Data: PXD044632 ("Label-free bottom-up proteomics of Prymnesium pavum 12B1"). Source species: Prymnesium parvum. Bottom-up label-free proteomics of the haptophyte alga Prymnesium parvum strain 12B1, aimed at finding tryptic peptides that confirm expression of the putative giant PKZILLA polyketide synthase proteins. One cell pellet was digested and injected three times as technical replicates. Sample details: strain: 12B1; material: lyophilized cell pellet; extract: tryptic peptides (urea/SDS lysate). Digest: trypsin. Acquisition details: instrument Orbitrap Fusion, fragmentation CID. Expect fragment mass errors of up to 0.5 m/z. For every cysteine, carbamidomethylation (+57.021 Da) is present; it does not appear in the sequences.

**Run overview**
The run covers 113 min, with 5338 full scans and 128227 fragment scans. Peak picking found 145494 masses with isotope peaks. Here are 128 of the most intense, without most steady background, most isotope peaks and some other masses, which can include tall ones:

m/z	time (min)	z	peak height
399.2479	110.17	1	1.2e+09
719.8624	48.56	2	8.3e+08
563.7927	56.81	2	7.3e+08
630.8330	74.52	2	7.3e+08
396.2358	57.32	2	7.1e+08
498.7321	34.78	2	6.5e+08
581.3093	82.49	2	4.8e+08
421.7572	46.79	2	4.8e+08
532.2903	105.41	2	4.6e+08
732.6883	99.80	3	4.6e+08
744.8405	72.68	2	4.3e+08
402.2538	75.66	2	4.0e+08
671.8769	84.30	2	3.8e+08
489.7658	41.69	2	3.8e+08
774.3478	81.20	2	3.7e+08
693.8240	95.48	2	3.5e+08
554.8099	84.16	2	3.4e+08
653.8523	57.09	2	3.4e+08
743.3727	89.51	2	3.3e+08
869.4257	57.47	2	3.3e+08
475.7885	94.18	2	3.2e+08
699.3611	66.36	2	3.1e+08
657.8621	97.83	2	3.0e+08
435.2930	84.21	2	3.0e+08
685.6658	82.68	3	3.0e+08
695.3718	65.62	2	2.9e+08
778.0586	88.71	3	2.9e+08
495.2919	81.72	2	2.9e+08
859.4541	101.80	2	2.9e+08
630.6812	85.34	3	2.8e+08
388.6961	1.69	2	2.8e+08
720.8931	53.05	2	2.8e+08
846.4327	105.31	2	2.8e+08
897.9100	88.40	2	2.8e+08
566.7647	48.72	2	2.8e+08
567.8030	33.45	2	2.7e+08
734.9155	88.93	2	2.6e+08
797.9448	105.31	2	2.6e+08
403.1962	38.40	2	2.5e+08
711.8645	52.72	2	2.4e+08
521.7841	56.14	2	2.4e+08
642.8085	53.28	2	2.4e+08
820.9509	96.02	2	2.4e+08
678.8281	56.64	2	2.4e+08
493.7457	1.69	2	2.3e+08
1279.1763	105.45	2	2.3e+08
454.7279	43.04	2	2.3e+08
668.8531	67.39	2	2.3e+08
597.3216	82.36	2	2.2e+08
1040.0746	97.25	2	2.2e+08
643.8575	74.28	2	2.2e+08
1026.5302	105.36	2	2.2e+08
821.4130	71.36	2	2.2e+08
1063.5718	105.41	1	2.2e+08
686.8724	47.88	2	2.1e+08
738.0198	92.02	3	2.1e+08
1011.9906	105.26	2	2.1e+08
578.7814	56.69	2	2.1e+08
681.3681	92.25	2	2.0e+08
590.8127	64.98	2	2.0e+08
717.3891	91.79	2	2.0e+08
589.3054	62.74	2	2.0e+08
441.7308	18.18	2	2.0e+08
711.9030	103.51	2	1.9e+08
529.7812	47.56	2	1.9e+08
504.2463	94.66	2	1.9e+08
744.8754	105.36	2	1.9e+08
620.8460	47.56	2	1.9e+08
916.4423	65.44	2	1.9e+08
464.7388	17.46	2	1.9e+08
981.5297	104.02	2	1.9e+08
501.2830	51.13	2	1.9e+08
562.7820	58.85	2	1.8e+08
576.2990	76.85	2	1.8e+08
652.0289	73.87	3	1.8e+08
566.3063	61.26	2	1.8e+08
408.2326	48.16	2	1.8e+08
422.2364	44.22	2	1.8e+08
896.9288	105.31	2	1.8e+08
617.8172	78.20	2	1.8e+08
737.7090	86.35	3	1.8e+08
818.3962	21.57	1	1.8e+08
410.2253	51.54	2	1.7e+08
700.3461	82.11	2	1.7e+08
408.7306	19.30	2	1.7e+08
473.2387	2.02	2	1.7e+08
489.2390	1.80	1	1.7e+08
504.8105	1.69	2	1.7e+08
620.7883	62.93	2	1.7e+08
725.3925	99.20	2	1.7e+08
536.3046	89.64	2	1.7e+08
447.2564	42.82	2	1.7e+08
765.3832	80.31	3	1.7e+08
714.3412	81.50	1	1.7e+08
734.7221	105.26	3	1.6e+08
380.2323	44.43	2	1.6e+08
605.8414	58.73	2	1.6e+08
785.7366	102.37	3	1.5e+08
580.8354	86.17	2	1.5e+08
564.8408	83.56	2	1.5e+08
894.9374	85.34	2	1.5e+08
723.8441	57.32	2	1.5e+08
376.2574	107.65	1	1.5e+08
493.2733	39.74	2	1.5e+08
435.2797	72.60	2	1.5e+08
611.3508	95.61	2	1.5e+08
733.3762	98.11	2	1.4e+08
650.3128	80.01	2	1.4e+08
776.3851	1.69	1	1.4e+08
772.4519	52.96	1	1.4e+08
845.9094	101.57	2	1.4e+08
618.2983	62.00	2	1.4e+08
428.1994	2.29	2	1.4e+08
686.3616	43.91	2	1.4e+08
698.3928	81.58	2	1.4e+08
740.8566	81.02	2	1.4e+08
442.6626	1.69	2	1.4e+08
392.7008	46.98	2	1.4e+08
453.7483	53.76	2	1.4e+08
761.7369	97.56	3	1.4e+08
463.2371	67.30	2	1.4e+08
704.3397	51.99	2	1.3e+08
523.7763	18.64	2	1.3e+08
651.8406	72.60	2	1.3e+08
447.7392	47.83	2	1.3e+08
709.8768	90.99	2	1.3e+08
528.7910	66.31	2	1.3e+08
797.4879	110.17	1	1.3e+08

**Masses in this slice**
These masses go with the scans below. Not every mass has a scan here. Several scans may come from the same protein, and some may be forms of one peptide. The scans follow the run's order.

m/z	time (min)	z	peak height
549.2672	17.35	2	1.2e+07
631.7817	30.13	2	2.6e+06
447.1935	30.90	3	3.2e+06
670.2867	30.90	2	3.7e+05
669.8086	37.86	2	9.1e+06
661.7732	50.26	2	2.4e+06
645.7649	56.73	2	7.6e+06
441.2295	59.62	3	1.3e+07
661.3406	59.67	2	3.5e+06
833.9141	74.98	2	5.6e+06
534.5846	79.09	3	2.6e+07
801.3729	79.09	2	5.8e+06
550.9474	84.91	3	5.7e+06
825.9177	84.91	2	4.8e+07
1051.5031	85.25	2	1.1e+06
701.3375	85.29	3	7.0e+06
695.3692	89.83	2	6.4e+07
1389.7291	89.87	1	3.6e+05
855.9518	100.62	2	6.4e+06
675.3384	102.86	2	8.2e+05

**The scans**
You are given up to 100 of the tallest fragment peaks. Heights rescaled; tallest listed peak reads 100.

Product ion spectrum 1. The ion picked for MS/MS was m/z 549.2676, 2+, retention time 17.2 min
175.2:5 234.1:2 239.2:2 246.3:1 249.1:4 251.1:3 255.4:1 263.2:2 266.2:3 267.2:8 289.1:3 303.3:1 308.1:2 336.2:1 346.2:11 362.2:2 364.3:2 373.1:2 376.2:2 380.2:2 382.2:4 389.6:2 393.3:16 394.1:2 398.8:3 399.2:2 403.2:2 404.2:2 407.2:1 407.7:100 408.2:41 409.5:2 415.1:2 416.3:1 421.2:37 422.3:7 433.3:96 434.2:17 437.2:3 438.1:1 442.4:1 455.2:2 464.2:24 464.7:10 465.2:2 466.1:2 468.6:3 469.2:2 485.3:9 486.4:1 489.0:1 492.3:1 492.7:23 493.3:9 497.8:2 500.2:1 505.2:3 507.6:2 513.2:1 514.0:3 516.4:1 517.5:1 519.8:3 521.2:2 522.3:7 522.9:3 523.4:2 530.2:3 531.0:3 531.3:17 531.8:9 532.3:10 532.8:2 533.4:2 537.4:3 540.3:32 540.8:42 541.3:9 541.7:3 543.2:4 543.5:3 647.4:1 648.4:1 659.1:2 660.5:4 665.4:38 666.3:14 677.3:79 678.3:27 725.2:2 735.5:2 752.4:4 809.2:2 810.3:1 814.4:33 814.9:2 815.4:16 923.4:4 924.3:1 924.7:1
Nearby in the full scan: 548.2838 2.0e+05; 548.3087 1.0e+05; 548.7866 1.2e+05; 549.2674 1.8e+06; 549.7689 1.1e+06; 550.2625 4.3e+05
Marked peaks: [(175.2, "y1 +R"), (289.1, "y2 +N"), (346.2, "y3 +G"), (433.3, "y4 +S"), (677.3, "y6 +ED"), (814.4, "y7 +H"), (407.7, "y7²⁺"), (464.2, "y8²⁺ +I"), (492.7, "y9²⁺ +G"), (421.2, "b4"), (665.4, "b6 +ED"), (752.4, "b7 +S"), (923.4, "b9 +GN"), (530.2, "y5-H2O"), (531.3, "y5-NH3"), (266.2, "b3-H2O"), (393.3, "a4"), (522.3, "a5"), (540.3, "p-H2O²⁺"), (422.3, "b4 13C"), (434.2, "y4 13C"), (666.3, "b6 13C"), (678.3, "y6 13C"), (924.3, "b9 13C")]
Best candidate: LGIHEDSGNR
ID confidence: very high
Not ruled out: none
Source protein: Histidine kinase/HSP90-like ATPase domain-containing protein (AB1Y20_015428, A0AB34JXQ6)

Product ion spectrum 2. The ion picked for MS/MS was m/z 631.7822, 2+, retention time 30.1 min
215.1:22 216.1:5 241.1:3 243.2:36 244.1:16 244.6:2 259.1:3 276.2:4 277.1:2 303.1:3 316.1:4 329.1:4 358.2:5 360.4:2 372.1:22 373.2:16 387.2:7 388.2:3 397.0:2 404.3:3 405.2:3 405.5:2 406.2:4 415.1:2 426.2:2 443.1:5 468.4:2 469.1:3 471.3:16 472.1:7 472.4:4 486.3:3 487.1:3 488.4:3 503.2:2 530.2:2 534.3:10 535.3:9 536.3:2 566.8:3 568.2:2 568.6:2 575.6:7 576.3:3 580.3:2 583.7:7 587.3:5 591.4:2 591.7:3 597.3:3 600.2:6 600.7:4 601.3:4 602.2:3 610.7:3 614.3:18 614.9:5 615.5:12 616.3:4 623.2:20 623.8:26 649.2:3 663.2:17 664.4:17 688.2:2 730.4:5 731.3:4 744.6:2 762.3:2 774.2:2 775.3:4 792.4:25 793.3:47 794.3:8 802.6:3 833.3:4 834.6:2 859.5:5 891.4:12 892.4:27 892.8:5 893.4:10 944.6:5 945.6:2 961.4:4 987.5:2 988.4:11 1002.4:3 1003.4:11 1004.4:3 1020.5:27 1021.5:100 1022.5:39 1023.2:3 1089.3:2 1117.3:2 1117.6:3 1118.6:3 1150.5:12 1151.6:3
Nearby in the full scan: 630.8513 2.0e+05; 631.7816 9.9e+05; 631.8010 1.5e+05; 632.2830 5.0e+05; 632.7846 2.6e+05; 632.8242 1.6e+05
Marked peaks: [(276.2, "y2 +EK"), (405.2, "y3 +E"), (534.3, "y4 +E"), (663.2, "y5 +E"), (792.4, "y6 +E"), (891.4, "y7 +V"), (1020.5, "y8 +E"), (243.2, "b2 +IE"), (372.1, "b3 +E"), (471.3, "b4 +V"), (987.5, "b8"), (387.2, "y3-H2O"), (775.3, "y6-NH3"), (1003.4, "y8-NH3"), (215.1, "a2"), (472.1, "b4 13C"), (1004.4, "y8-NH3 13C")]
Best candidate: IEEVEEEEEK
ID confidence: very high
Not ruled out: none
Source protein: Histidine kinase/HSP90-like ATPase domain-containing protein (AB1Y20_015428, A0AB34JXQ6)

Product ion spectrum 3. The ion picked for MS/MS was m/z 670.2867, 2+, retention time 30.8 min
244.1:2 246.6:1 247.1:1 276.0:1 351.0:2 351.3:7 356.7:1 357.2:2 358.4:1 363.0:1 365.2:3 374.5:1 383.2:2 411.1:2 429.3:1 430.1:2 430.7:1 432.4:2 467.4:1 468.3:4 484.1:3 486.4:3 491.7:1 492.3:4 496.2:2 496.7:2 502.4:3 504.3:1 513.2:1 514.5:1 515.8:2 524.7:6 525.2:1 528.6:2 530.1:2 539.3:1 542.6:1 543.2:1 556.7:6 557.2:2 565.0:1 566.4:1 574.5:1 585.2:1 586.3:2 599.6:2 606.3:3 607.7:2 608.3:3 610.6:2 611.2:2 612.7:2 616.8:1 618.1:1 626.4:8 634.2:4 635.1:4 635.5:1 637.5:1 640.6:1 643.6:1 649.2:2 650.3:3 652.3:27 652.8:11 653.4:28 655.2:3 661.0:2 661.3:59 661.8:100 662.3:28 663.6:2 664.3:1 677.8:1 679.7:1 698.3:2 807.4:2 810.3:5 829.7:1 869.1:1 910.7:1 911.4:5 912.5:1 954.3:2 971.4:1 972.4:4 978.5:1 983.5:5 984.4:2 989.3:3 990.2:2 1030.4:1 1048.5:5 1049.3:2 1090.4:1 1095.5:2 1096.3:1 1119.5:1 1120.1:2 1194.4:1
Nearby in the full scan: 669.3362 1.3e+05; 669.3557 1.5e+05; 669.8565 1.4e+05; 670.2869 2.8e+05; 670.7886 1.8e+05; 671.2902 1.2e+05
Marked peaks: [(351.3, "y3 +FGK"), (650.3, "y6 +PSD"), (810.3, "y7 +C"), (911.4, "y8 +T"), (1048.5, "y9 +H"), (524.7, "y9²⁺"), (606.3, "y10²⁺ +Y"), (989.3, "b8"), (972.4, "b8-NH3"), (502.4, "a4"), (661.3, "p-H2O²⁺"), (912.5, "y8 13C"), (990.2, "b8 13C")]
Best candidate: QYHTCPSDFGK
ID confidence: very high
Not ruled out: none
Source protein: ShKT domain-containing protein (AB1Y20_022806, A0AB34JET2)

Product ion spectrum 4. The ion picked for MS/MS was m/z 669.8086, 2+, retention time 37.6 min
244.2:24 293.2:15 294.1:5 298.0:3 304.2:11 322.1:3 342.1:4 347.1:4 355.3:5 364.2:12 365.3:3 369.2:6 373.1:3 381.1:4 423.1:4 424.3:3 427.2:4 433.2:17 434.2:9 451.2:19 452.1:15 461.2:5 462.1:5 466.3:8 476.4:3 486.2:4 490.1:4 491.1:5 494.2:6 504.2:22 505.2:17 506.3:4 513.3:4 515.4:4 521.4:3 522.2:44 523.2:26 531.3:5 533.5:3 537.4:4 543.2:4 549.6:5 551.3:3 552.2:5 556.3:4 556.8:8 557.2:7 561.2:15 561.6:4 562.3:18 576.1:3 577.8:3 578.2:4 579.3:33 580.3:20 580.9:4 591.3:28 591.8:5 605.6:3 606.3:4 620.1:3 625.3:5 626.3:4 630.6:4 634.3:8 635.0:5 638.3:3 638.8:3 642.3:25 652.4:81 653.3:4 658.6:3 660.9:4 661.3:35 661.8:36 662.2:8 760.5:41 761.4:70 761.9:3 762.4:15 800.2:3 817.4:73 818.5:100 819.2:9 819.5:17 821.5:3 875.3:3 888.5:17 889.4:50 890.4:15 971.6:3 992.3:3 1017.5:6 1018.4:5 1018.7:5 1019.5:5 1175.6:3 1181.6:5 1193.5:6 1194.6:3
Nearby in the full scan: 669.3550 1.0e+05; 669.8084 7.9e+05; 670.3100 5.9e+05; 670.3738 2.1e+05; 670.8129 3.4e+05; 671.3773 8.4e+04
Marked peaks: [(760.5, "y7"), (817.4, "y8 +G"), (888.5, "y9 +A"), (1017.5, "y10 +E"), (634.3, "y12²⁺ +SY"), (322.1, "b3 +ASY"), (451.2, "b4 +E"), (522.2, "b5 +A"), (579.3, "b6 +G"), (992.3, "b10"), (304.2, "b3-H2O"), (433.2, "b4-H2O"), (504.2, "b5-H2O"), (561.2, "b6-H2O"), (1175.6, "b12-NH3"), (423.1, "a4"), (494.2, "a5"), (551.3, "a6"), (661.3, "p-H2O²⁺"), (661.8, "p-NH3²⁺")]
Best candidate: ASYEAGPSDNSLK
ID confidence: very high
Not ruled out: none
Source protein: ShKT domain-containing protein (AB1Y20_022806, A0AB34JET2)

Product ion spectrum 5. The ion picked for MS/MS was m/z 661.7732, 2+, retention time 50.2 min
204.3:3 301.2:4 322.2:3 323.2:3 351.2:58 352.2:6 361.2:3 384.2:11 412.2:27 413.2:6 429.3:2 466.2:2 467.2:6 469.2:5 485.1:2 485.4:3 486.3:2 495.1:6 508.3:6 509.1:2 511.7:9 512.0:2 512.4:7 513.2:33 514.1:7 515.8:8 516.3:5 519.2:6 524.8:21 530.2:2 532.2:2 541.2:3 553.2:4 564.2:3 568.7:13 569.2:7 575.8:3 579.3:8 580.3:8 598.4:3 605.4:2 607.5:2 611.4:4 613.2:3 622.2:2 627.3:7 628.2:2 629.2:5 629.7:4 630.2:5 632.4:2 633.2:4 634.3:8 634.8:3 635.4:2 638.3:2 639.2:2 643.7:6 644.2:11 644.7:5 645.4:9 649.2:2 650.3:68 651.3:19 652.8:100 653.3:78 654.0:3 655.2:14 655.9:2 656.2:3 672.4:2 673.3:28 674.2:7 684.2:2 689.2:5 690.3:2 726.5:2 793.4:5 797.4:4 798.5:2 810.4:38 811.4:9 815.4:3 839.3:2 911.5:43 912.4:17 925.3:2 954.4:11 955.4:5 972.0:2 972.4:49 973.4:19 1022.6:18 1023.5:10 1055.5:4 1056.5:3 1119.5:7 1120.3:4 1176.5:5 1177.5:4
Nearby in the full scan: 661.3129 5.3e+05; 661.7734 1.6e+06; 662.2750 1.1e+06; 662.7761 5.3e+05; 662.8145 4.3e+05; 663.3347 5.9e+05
Compared with scan 3, this peptide measures about 17.03 Da lighter. Shared peaks include that scan's y3, y6, y7, y8 and y9²⁺. Moved by the same mass: that scan's b8 to 972.4.
Marked peaks: [(204.3, "y2 +GK"), (351.2, "y3 +F"), (466.2, "y4 +D"), (553.2, "y5 +S"), (650.3, "y6 +P"), (810.4, "y7 +C"), (911.5, "y8 +T"), (524.8, "y9²⁺ +H"), (412.2, "b3 +(-17.03)-QYH"), (513.2, "b4 +T"), (673.3, "b5 +C"), (972.4, "b8 +PSD"), (1119.5, "b9 +F"), (1176.5, "b10 +G"), (632.4, "y6-H2O"), (793.4, "y7-NH3"), (515.8, "y9-H2O²⁺"), (495.1, "b4-H2O"), (655.2, "b5-H2O"), (839.3, "b7-H2O"), (954.4, "b8-H2O"), (384.2, "a3"), (652.8, "p-H2O²⁺"), (352.2, "y3 13C"), (413.2, "b3 13C"), (514.1, "b4 13C"), (651.3, "y6 13C"), (674.2, "b5 13C"), (811.4, "y7 13C"), (912.4, "y8 13C"), (973.4, "b8 13C"), (1120.3, "b9 13C"), (1177.5, "b10 13C")]
Best candidate: (-17.03)-QYHTCPSDFGK
ID confidence: very high
Not ruled out: none
Source protein: ShKT domain-containing protein (AB1Y20_022806, A0AB34JET2)

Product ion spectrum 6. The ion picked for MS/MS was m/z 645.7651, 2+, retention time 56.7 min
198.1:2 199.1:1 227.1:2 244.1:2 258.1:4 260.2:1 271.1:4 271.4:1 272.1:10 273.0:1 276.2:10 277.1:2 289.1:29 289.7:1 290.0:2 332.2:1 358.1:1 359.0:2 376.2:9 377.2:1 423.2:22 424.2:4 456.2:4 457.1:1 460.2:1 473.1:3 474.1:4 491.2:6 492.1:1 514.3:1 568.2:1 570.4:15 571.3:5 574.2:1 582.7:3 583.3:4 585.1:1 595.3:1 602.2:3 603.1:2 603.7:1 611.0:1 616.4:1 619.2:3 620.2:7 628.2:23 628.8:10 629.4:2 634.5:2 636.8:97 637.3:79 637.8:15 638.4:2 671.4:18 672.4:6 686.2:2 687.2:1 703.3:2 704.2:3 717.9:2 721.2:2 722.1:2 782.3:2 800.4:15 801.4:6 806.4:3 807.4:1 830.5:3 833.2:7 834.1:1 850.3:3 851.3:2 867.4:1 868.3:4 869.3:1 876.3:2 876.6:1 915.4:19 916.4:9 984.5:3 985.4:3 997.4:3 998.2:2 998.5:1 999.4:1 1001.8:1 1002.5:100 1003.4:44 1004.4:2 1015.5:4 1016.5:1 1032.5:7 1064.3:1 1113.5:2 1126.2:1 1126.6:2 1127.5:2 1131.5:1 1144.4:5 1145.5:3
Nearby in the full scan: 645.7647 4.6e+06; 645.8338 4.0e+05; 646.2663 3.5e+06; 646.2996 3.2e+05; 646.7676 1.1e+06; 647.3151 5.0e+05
Marked peaks: [(276.2, "y2 +EK"), (423.2, "y3 +F"), (570.4, "y4 +F"), (671.4, "y5 +T"), (800.4, "y6 +E"), (915.4, "y7 +D"), (1002.5, "y8 +S"), (289.1, "b2 +CQ"), (376.2, "b3 +S"), (491.2, "b4 +D"), (620.2, "b5 +E"), (721.2, "b6 +T"), (868.3, "b7 +F"), (1015.5, "b8 +F"), (1144.4, "b9 +E"), (258.1, "y2-H2O"), (984.5, "y8-H2O"), (271.1, "b2-H2O"), (272.1, "b2-NH3"), (359.0, "b3-NH3"), (473.1, "b4-H2O"), (474.1, "b4-NH3"), (602.2, "b5-H2O"), (703.3, "b6-H2O"), (704.2, "b6-NH3"), (850.3, "b7-H2O"), (997.4, "b8-H2O"), (636.8, "p-H2O²⁺"), (377.2, "b3 13C"), (424.2, "y3 13C"), (492.1, "b4 13C"), (571.3, "y4 13C"), (672.4, "y5 13C"), (801.4, "y6 13C"), (869.3, "b7 13C"), (916.4, "y7 13C"), (1003.4, "y8 13C"), (1016.5, "b8 13C"), (1145.5, "b9 13C")]
Best candidate: CQSDETFFEK
ID confidence: very high
Not ruled out: none
Source protein: ShKT domain-containing protein (AB1Y20_022806, A0AB34JET2)

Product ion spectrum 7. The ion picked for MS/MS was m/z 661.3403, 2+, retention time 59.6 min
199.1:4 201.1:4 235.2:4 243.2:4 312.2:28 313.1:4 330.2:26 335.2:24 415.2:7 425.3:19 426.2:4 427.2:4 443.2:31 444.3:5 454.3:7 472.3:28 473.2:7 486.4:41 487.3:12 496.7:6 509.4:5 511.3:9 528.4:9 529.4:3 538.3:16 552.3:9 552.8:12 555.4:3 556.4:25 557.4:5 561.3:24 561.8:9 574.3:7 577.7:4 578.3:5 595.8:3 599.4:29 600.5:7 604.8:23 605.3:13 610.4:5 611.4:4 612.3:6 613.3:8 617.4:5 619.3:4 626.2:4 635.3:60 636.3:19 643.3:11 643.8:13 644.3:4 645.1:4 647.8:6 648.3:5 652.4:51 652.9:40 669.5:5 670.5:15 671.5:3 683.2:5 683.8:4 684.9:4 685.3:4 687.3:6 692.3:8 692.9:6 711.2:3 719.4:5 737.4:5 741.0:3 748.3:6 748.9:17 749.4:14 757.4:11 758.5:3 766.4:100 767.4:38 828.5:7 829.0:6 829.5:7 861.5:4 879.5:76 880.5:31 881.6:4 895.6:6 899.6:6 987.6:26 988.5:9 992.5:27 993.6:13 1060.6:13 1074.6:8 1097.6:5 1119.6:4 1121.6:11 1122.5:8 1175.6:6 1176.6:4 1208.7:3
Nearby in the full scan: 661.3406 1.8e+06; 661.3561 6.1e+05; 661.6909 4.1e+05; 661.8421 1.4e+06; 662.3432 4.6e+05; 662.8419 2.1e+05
Marked peaks: [(335.2, "y3 +STK"), (472.3, "y4 +H"), (635.3, "y5 +Y"), (766.4, "y6 +M"), (879.5, "y7 +L"), (992.5, "y8 +L"), (1121.6, "y9 +E"), (561.3, "y9²⁺"), (1208.7, "y10 +S"), (604.8, "y10²⁺"), (201.1, "b2 +LS"), (330.2, "b3 +E"), (443.2, "b4 +L"), (556.4, "b5 +L"), (987.6, "b8 +MYH"), (1074.6, "b9 +S"), (1175.6, "b10 +T"), (454.3, "y4-H2O"), (617.4, "y5-H2O"), (748.3, "y6-H2O"), (861.5, "y7-H2O"), (552.3, "y9-H2O²⁺"), (312.2, "b3-H2O"), (425.3, "b4-H2O"), (538.3, "b5-H2O"), (415.2, "a4"), (528.4, "a5"), (652.4, "p-H2O²⁺"), (426.2, "b4-H2O 13C"), (444.3, "b4 13C"), (473.2, "y4 13C"), (557.4, "b5 13C"), (636.3, "y5 13C"), (767.4, "y6 13C"), (880.5, "y7 13C"), (988.5, "b8 13C"), (993.6, "y8 13C"), (1122.5, "y9 13C"), (1176.6, "b10 13C")]
Best candidate: LSELLMYHSTK
ID confidence: very high
Not ruled out: none
Source protein: a variant or close relative of Histidine kinase/HSP90-like ATPase domain-containing protein (AB1Y20_015428, A0AB34JXQ6)

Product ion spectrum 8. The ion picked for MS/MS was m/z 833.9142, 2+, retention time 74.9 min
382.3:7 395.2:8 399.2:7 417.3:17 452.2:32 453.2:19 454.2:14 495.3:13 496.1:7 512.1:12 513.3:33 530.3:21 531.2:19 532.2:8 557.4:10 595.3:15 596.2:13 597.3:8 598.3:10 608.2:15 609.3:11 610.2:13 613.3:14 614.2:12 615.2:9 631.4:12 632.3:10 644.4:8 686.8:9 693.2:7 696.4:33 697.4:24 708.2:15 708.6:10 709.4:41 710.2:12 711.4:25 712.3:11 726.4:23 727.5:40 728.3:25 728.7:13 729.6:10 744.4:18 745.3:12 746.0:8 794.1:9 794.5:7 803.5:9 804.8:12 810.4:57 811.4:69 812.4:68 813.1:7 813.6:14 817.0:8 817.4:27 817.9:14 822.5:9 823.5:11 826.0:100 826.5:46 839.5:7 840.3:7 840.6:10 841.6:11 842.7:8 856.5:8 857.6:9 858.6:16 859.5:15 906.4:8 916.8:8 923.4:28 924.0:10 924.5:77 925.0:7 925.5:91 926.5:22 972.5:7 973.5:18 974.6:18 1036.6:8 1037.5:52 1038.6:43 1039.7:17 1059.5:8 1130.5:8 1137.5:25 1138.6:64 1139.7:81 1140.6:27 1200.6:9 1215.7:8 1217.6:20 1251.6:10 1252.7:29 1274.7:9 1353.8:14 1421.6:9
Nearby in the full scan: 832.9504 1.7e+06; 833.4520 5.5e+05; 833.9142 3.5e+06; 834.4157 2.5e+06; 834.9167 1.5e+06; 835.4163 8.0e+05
Marked peaks: [(395.2, "y3 +M(+15.99)TK"), (452.2, "y4 +G"), (608.2, "y6 +GV"), (810.4, "y8 +DS"), (923.4, "y9 +I"), (1036.6, "y10 +I"), (1137.5, "y11 +T"), (417.3, "b4"), (530.3, "b5 +L"), (631.4, "b6 +T"), (744.4, "b7 +I"), (857.6, "b8 +I"), (972.5, "b9 +D"), (1059.5, "b10 +S"), (1215.7, "b12 +GV"), (906.4, "y9-NH3"), (399.2, "b4-H2O"), (512.1, "b5-H2O"), (513.3, "b5-NH3"), (613.3, "b6-H2O"), (726.4, "b7-H2O"), (727.5, "b7-NH3"), (839.5, "b8-H2O")]
Best candidate: SNNTLTIIDSGVGM(+15.99)TK
ID confidence: very high
Not ruled out: none
Source protein: Histidine kinase/HSP90-like ATPase domain-containing protein (AB1Y20_015428, A0AB34JXQ6)

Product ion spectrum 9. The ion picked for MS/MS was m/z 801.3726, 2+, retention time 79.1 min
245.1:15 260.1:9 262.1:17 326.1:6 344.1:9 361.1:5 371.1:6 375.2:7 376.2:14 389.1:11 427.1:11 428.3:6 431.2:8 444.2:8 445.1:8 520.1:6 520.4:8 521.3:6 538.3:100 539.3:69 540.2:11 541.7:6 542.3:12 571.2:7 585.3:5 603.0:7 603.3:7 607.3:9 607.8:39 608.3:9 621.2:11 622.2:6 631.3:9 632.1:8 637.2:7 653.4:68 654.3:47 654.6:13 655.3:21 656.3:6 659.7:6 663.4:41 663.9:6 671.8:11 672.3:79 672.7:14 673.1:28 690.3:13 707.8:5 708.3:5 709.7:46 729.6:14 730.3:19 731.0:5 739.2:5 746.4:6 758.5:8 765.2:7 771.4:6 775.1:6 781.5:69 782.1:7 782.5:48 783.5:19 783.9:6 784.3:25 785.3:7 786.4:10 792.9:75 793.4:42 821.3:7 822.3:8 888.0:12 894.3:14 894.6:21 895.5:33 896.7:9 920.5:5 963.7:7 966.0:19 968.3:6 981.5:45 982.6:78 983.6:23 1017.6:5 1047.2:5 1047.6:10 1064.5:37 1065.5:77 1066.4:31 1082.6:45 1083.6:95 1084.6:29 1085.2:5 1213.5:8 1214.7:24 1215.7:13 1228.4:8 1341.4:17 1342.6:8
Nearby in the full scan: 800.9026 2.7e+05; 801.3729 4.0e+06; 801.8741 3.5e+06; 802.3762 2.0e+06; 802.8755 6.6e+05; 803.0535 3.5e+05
Marked peaks: [(262.1, "y2 +SR"), (375.2, "y3 +I"), (538.3, "y4 +Y"), (653.4, "y5 +D"), (781.5, "y6 +K"), (894.6, "y7 +L"), (981.5, "y8 +S"), (1082.6, "y9 +T"), (1213.5, "y10 +M"), (607.8, "y10²⁺"), (672.3, "y11²⁺ +E"), (729.6, "y12²⁺ +D"), (260.1, "b3 +SGD"), (389.1, "b4 +E"), (520.1, "b5 +M"), (621.2, "b6 +T"), (708.3, "b7 +S"), (821.3, "b8 +L"), (1064.5, "b10 +KD"), (245.1, "y2-NH3"), (520.4, "y4-H2O"), (963.7, "y8-H2O"), (371.1, "b4-H2O"), (603.3, "b6-H2O"), (690.3, "b7-H2O"), (361.1, "a4"), (792.9, "p-H2O²⁺"), (622.2, "b6 13C")]
Best candidate: SGDEMTSLKDYISR
ID confidence: very high
Not ruled out: none
Source protein: Histidine kinase/HSP90-like ATPase domain-containing protein (AB1Y20_015428, A0AB34JXQ6)

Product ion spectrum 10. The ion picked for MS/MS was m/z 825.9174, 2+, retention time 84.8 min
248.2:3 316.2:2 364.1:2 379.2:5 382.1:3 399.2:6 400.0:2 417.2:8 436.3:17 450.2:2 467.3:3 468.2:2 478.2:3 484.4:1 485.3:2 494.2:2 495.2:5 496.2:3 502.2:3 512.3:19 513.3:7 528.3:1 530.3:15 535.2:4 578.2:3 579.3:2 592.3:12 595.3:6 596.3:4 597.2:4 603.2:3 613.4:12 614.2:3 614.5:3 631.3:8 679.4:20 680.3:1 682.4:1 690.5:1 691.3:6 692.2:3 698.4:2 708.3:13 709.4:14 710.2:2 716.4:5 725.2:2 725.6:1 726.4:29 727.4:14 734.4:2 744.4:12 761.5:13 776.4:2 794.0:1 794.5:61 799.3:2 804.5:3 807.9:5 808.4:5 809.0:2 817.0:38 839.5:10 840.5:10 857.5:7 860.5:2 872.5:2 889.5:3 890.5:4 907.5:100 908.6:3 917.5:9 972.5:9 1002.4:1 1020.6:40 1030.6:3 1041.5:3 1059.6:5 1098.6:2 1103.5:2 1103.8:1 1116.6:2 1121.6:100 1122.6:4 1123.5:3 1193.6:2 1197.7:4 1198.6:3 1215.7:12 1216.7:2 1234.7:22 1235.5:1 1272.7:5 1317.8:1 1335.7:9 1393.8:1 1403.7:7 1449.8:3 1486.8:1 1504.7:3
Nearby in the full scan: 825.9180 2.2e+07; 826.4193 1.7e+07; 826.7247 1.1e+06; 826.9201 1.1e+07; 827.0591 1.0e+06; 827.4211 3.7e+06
Compared with scan 8, the neutral mass is about 15.99 Da lighter. Shared peaks include that scan's b4, b5, b6, b7, b8, b9, b10 and b12. Shifted by that mass: that scan's y3 to 379.2, y4 to 436.3, y6 to 592.3, y8 to 794.5, y9 to 907.5.
Marked peaks: [(248.2, "y2 +TK"), (379.2, "y3 +M"), (436.3, "y4 +G"), (535.2, "y5 +V"), (592.3, "y6 +G"), (679.4, "y7 +S"), (794.5, "y8 +D"), (907.5, "y9 +I"), (1020.6, "y10 +I"), (1121.6, "y11 +T"), (1234.7, "y12 +L"), (1335.7, "y13 +T"), (1449.8, "y14 +N"), (316.2, "b3 +SNN"), (417.2, "b4 +T"), (530.3, "b5 +L"), (631.3, "b6 +T"), (744.4, "b7 +I"), (857.5, "b8 +I"), (972.5, "b9 +D"), (1059.6, "b10 +S"), (1116.6, "b11 +G"), (1215.7, "b12 +V"), (1272.7, "b13 +G"), (1403.7, "b14 +M"), (1504.7, "b15 +T"), (776.4, "y8-H2O"), (889.5, "y9-H2O"), (890.5, "y9-NH3"), (1317.8, "y13-H2O"), (399.2, "b4-H2O"), (512.3, "b5-H2O"), (613.4, "b6-H2O"), (726.4, "b7-H2O"), (839.5, "b8-H2O"), (1041.5, "b10-H2O"), (1197.7, "b12-H2O"), (1486.8, "b15-H2O"), (817.0, "p-H2O²⁺"), (400.0, "b4-H2O 13C"), (614.2, "b6-H2O 13C"), (680.3, "y7 13C"), (908.6, "y9 13C"), (1122.6, "y11 13C"), (1235.5, "y12 13C")]
Best candidate: SNNTLTIIDSGVGMTK
ID confidence: very high
Not ruled out: none
Source protein: Histidine kinase/HSP90-like ATPase domain-containing protein (AB1Y20_015428, A0AB34JXQ6)

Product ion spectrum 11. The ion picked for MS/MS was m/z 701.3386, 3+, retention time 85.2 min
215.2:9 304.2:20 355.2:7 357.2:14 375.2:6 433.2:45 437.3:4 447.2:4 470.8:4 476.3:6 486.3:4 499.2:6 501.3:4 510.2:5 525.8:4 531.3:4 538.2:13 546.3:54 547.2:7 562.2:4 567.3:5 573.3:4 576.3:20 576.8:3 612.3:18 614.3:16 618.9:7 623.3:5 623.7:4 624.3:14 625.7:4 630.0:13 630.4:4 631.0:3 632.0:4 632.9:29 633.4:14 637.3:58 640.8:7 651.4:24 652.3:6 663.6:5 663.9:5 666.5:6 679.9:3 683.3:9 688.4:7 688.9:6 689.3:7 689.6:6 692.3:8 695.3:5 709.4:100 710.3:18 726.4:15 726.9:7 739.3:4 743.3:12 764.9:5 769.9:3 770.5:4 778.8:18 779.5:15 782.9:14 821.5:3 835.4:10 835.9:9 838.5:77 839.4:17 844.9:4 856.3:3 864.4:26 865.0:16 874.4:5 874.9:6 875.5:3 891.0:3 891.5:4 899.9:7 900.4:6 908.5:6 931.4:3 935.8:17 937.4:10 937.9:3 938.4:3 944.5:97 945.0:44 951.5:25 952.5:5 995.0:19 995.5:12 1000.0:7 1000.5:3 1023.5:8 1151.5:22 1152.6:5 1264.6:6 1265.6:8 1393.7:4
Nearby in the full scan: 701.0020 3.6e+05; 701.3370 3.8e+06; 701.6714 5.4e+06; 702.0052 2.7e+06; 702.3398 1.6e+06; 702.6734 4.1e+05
Marked peaks: [(304.2, "y2 +ER"), (433.2, "y3 +E"), (546.3, "y4 +L"), (709.4, "y5 +Y"), (355.2, "y5²⁺"), (838.5, "y6 +E"), (951.5, "y7 +L"), (476.3, "y7²⁺"), (726.4, "y11²⁺"), (782.9, "y12²⁺ +L"), (864.4, "y13²⁺ +Y"), (944.5, "y14²⁺ +C"), (630.0, "y14³⁺"), (995.0, "y15²⁺ +T"), (215.2, "b2 +IT"), (375.2, "b3 +C"), (538.2, "b4 +Y"), (651.4, "b5 +L"), (779.5, "b6 +K"), (908.5, "b7 +E"), (1023.5, "b8 +D"), (1151.5, "b9 +Q"), (576.3, "b9²⁺"), (1264.6, "b10 +L"), (632.9, "b10²⁺"), (1393.7, "b11 +E"), (778.8, "b12²⁺ +Y"), (835.4, "b13²⁺ +L"), (692.3, "y5-NH3"), (357.2, "b3-H2O"), (547.2, "y4 13C"), (652.3, "b5 13C"), (710.3, "y5 13C"), (839.4, "y6 13C"), (952.5, "y7 13C"), (1152.6, "b9 13C")]
Best candidate: ITCYLKEDQLEYLEER
ID confidence: very high
Not ruled out: none
Source protein: Histidine kinase/HSP90-like ATPase domain-containing protein (AB1Y20_015428, A0AB34JXQ6)

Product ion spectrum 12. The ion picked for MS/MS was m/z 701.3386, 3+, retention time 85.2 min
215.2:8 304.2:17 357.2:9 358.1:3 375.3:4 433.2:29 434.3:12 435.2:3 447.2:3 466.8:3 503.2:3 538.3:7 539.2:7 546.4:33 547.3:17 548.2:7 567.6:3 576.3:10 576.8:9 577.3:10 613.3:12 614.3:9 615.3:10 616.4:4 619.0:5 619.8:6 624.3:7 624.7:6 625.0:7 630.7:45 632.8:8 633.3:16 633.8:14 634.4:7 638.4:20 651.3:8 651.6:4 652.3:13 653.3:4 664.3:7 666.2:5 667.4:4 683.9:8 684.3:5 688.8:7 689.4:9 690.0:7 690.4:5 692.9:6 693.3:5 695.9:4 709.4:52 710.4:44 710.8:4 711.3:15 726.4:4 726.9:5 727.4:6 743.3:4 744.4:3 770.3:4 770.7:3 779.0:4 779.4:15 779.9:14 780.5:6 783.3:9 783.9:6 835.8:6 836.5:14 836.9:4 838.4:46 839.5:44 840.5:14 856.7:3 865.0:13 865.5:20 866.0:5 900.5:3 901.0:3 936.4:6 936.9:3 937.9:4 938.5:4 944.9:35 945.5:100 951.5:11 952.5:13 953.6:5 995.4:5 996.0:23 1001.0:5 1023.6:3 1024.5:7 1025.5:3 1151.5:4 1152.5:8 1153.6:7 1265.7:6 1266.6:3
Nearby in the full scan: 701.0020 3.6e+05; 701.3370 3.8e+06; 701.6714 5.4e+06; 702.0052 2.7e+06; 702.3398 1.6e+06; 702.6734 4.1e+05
The same precursor as scan 11 and at about the same time. Shared peaks include that scan's y3, y4, y5, y6, y7, y11²⁺, y12²⁺ and y14²⁺.
Marked peaks: [(304.2, "y2 +ER"), (433.2, "y3 +E"), (546.4, "y4 +L"), (709.4, "y5 +Y"), (838.4, "y6 +E"), (951.5, "y7 +L"), (726.4, "y11²⁺"), (783.3, "y12²⁺ +L"), (944.9, "y14²⁺ +CY"), (215.2, "b2 +IT"), (375.3, "b3 +C"), (538.3, "b4 +Y"), (651.3, "b5 +L"), (779.4, "b6 +K"), (1023.6, "b8 +ED"), (576.3, "b9²⁺ +Q"), (779.0, "b12²⁺ +LEY"), (357.2, "b3-H2O"), (633.3, "b5-H2O or b10²⁺"), (358.1, "b3-H2O 13C"), (434.3, "y3 13C")]
Best candidate: ITCYLKEDQLEYLEER
ID confidence: very high
Not ruled out: none
Source protein: Histidine kinase/HSP90-like ATPase domain-containing protein (AB1Y20_015428, A0AB34JXQ6)

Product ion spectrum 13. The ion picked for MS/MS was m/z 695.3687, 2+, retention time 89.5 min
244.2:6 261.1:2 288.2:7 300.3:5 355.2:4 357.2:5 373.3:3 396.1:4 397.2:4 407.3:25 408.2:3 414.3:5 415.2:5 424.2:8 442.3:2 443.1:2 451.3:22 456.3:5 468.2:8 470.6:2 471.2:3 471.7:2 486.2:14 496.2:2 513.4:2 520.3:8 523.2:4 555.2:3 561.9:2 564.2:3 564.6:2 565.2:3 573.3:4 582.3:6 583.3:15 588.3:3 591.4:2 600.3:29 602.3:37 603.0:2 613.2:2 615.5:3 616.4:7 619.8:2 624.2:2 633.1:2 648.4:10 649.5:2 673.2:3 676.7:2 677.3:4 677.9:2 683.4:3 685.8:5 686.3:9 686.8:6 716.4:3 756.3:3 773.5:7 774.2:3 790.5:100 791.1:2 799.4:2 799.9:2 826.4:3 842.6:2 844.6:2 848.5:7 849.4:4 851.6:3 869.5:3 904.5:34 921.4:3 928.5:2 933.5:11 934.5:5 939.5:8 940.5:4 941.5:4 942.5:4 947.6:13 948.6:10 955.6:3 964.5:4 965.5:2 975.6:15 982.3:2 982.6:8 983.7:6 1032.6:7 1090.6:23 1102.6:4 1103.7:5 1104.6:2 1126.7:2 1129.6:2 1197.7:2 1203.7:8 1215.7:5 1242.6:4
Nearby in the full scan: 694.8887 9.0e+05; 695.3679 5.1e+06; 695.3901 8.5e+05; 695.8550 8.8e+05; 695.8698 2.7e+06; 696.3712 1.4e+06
Marked peaks: [(288.2, "y2 +IR"), (451.3, "y3 +Y"), (790.5, "y6 +PEL"), (904.5, "y7 +N"), (975.6, "y8 +A"), (1090.6, "y9 +D"), (1203.7, "y10 +L"), (602.3, "y10²⁺"), (300.3, "b3 +SVL"), (486.2, "b5 +DA"), (600.3, "b6 +N"), (826.4, "b8 +PE"), (939.5, "b9 +L"), (1102.6, "b10 +Y"), (1215.7, "b11 +I"), (397.2, "b4-H2O"), (468.2, "b5-H2O"), (582.3, "b6-H2O"), (583.3, "b6-NH3"), (921.4, "b9-H2O"), (1197.7, "b11-H2O"), (686.3, "p-H2O²⁺"), (940.5, "b9 13C")]
Best candidate: SVLDANPELYIR
ID confidence: very high
Not ruled out: none
Source protein: Histidine kinase/HSP90-like ATPase domain-containing protein (AB1Y20_015428, A0AB34JXQ6)

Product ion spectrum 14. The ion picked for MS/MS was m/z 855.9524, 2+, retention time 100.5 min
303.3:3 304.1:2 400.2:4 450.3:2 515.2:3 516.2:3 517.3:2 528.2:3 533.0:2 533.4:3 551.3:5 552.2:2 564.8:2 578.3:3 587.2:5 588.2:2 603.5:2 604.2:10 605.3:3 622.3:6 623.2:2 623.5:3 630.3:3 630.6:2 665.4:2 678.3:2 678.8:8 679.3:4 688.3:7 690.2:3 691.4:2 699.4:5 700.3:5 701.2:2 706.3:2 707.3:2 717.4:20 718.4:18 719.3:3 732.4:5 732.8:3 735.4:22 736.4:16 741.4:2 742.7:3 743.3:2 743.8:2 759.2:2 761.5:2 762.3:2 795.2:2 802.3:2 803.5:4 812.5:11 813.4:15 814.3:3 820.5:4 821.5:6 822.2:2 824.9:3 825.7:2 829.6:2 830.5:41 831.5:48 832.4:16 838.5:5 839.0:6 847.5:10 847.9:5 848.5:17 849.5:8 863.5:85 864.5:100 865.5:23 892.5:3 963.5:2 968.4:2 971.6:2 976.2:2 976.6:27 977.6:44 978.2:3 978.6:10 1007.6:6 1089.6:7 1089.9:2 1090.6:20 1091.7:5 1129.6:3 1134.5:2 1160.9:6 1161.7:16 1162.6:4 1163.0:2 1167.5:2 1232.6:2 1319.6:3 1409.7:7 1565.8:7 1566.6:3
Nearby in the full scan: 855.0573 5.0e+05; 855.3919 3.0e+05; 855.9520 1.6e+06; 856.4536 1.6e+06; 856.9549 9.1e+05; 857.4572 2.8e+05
Marked peaks: [(303.3, "y3 +GVK"), (450.3, "y4 +F"), (578.3, "y6 +GA"), (665.4, "y7 +S"), (863.5, "y9 +PT"), (976.6, "y10 +L"), (1089.6, "y11 +L"), (812.5, "y17²⁺"), (551.3, "b6"), (622.3, "b7 +A"), (735.4, "b8 +L"), (848.5, "b9 +L"), (533.4, "b6-H2O"), (604.2, "b7-H2O"), (717.4, "b8-H2O"), (830.5, "b9-H2O"), (831.5, "b9-NH3"), (820.5, "a9"), (552.2, "b6 13C"), (623.2, "b7 13C"), (832.4, "b9-NH3 13C"), (849.5, "b9 13C")]
Best candidate: SSFASAALLPTSGAFGVK
ID confidence: very high
Not ruled out: none
Source protein: ShKT domain-containing protein (AB1Y20_022806, A0AB34JET2)

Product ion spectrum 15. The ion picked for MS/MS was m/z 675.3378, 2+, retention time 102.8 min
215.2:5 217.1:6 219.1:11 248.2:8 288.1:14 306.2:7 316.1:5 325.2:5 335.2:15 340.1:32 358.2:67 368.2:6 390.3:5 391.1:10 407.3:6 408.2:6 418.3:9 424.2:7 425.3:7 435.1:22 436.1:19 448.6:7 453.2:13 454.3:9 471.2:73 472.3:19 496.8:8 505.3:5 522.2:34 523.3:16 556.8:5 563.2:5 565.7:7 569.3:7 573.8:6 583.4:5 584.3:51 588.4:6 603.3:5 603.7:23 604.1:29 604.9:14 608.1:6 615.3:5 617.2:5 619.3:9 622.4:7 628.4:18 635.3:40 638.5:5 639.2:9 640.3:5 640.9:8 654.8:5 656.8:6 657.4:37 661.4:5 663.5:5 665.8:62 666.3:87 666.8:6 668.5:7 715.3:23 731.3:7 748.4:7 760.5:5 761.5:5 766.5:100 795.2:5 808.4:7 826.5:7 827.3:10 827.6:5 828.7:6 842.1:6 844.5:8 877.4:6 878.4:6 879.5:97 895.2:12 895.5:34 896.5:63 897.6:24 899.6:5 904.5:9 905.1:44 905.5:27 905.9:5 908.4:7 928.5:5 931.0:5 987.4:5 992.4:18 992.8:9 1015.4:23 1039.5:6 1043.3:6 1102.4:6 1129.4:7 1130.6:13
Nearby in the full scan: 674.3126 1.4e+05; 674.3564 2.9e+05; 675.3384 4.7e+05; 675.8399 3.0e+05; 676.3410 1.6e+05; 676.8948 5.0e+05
Compared with scan 7, the neutral mass is about 28.00 Da heavier. The peaks in common include that scan's y3, y4, y5, y6, y7 and y8. Shifted by that mass: that scan's b3 to 358.2, b4 to 471.2, b5 to 584.3, b8 to 1015.4.
Marked peaks: [(248.2, "y2 +TK"), (335.2, "y3 +S"), (472.3, "y4 +H"), (635.3, "y5 +Y"), (766.5, "y6 +M"), (879.5, "y7 +L"), (992.4, "y8 +L"), (358.2, "b3 +(+27.99)-LSE"), (471.2, "b4 +L"), (584.3, "b5 +L"), (715.3, "b6 +M"), (878.4, "b7 +Y"), (1015.4, "b8 +H"), (748.4, "y6-H2O"), (340.1, "b3-H2O"), (453.2, "b4-H2O"), (666.3, "p-H2O²⁺")]
Best candidate: (+27.99)-LSELLMYHSTK
ID confidence: high
Not ruled out: none
Source protein: a variant or close relative of Histidine kinase/HSP90-like ATPase domain-containing protein (AB1Y20_015428, A0AB34JXQ6)

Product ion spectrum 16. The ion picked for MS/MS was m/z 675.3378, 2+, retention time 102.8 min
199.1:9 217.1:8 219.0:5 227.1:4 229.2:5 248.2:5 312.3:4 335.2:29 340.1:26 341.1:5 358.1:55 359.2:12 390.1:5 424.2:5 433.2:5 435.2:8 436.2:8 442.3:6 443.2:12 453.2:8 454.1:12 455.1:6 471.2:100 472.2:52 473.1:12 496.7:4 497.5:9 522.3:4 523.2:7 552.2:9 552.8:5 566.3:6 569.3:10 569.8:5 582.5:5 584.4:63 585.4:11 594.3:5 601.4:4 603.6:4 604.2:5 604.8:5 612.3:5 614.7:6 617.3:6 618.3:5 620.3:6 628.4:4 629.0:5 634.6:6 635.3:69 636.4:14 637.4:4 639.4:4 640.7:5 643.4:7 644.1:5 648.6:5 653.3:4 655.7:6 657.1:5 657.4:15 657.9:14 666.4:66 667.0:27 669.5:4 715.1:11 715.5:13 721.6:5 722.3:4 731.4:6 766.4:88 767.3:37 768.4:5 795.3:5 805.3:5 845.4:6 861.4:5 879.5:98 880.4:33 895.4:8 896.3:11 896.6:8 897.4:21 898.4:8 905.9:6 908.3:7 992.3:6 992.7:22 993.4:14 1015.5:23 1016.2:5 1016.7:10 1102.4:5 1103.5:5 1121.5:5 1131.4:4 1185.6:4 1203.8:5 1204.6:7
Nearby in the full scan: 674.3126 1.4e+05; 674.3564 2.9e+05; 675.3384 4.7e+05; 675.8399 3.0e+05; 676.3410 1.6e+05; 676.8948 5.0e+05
Same precursor as scan 15 and at about the same time. Recurring here: that scan's b6, b8, y2, y3, y5, y6, y7 and y8.
Marked peaks: [(248.2, "y2 +TK"), (335.2, "y3 +S"), (635.3, "y5 +YH"), (766.4, "y6 +M"), (879.5, "y7 +L"), (992.7, "y8 +L"), (496.7, "y8²⁺"), (1121.5, "y9 +E"), (604.8, "y10²⁺ +S"), (229.2, "b2 +(+27.99)-LS"), (358.1, "b3 +E"), (471.2, "b4 +L"), (584.4, "b5 +L"), (715.5, "b6 +M"), (1015.5, "b8 +YH"), (617.3, "y5-H2O"), (340.1, "b3-H2O"), (453.2, "b4-H2O"), (566.3, "b5-H2O"), (1185.6, "b10-H2O"), (443.2, "a4"), (666.4, "p-H2O²⁺"), (359.2, "b3 13C"), (585.4, "b5 13C"), (636.4, "y5 13C"), (767.3, "y6 13C"), (880.4, "y7 13C")]
Best candidate: (+27.99)-LSELLMYHSTK
ID confidence: high
Not ruled out: none
Source protein: a variant or close relative of Histidine kinase/HSP90-like ATPase domain-containing protein (AB1Y20_015428, A0AB34JXQ6)

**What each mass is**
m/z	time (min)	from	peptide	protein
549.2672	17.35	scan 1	LGIHEDSGNR	Histidine kinase/HSP90-like ATPase domain-containing protein (A0AB34JXQ6)
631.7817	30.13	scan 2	IEEVEEEEEK	Histidine kinase/HSP90-like ATPase domain-containing protein (A0AB34JXQ6)
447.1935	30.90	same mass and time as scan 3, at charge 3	QYHTCPSDFGK	ShKT domain-containing protein (A0AB34JET2)
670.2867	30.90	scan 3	QYHTCPSDFGK	ShKT domain-containing protein (A0AB34JET2)
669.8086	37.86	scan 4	ASYEAGPSDNSLK	ShKT domain-containing protein (A0AB34JET2)
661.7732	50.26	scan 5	(-17.03)-QYHTCPSDFGK	ShKT domain-containing protein (A0AB34JET2)
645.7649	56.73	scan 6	CQSDETFFEK	ShKT domain-containing protein (A0AB34JET2)
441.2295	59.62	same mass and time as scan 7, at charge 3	LSELLMYHSTK	a variant or close relative of Histidine kinase/HSP90-like ATPase domain-containing protein (A0AB34JXQ6)
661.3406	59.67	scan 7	LSELLMYHSTK	a variant or close relative of Histidine kinase/HSP90-like ATPase domain-containing protein (A0AB34JXQ6)
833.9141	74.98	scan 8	SNNTLTIIDSGVGM(+15.99)TK	Histidine kinase/HSP90-like ATPase domain-containing protein (A0AB34JXQ6)
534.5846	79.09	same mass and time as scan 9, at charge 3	SGDEMTSLKDYISR	Histidine kinase/HSP90-like ATPase domain-containing protein (A0AB34JXQ6)
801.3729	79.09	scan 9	SGDEMTSLKDYISR	Histidine kinase/HSP90-like ATPase domain-containing protein (A0AB34JXQ6)
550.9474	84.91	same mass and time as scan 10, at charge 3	SNNTLTIIDSGVGMTK	Histidine kinase/HSP90-like ATPase domain-containing protein (A0AB34JXQ6)
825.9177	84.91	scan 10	SNNTLTIIDSGVGMTK	Histidine kinase/HSP90-like ATPase domain-containing protein (A0AB34JXQ6)
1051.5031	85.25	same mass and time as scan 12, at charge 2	ITCYLKEDQLEYLEER	Histidine kinase/HSP90-like ATPase domain-containing protein (A0AB34JXQ6)
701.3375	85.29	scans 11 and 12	ITCYLKEDQLEYLEER	Histidine kinase/HSP90-like ATPase domain-containing protein (A0AB34JXQ6)
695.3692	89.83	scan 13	SVLDANPELYIR	Histidine kinase/HSP90-like ATPase domain-containing protein (A0AB34JXQ6)
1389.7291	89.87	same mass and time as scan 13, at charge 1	SVLDANPELYIR	Histidine kinase/HSP90-like ATPase domain-containing protein (A0AB34JXQ6)
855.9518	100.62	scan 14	SSFASAALLPTSGAFGVK	ShKT domain-containing protein (A0AB34JET2)
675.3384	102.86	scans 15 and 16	(+27.99)-LSELLMYHSTK	a variant or close relative of Histidine kinase/HSP90-like ATPase domain-containing protein (A0AB34JXQ6)

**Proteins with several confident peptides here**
- Scans 1, 2, 7, 8, 9, 10, 11, 12, 13, 15 and 16: 7 peptides of Histidine kinase/HSP90-like ATPase domain-containing protein (AB1Y20_015428, A0AB34JXQ6) or of its close relatives.
- Scans 3, 4, 5, 6 and 14: 4 peptides of ShKT domain-containing protein (AB1Y20_022806, A0AB34JET2). These scans cover residues 66-76, 120-129 and 267-297 of its 391 residues.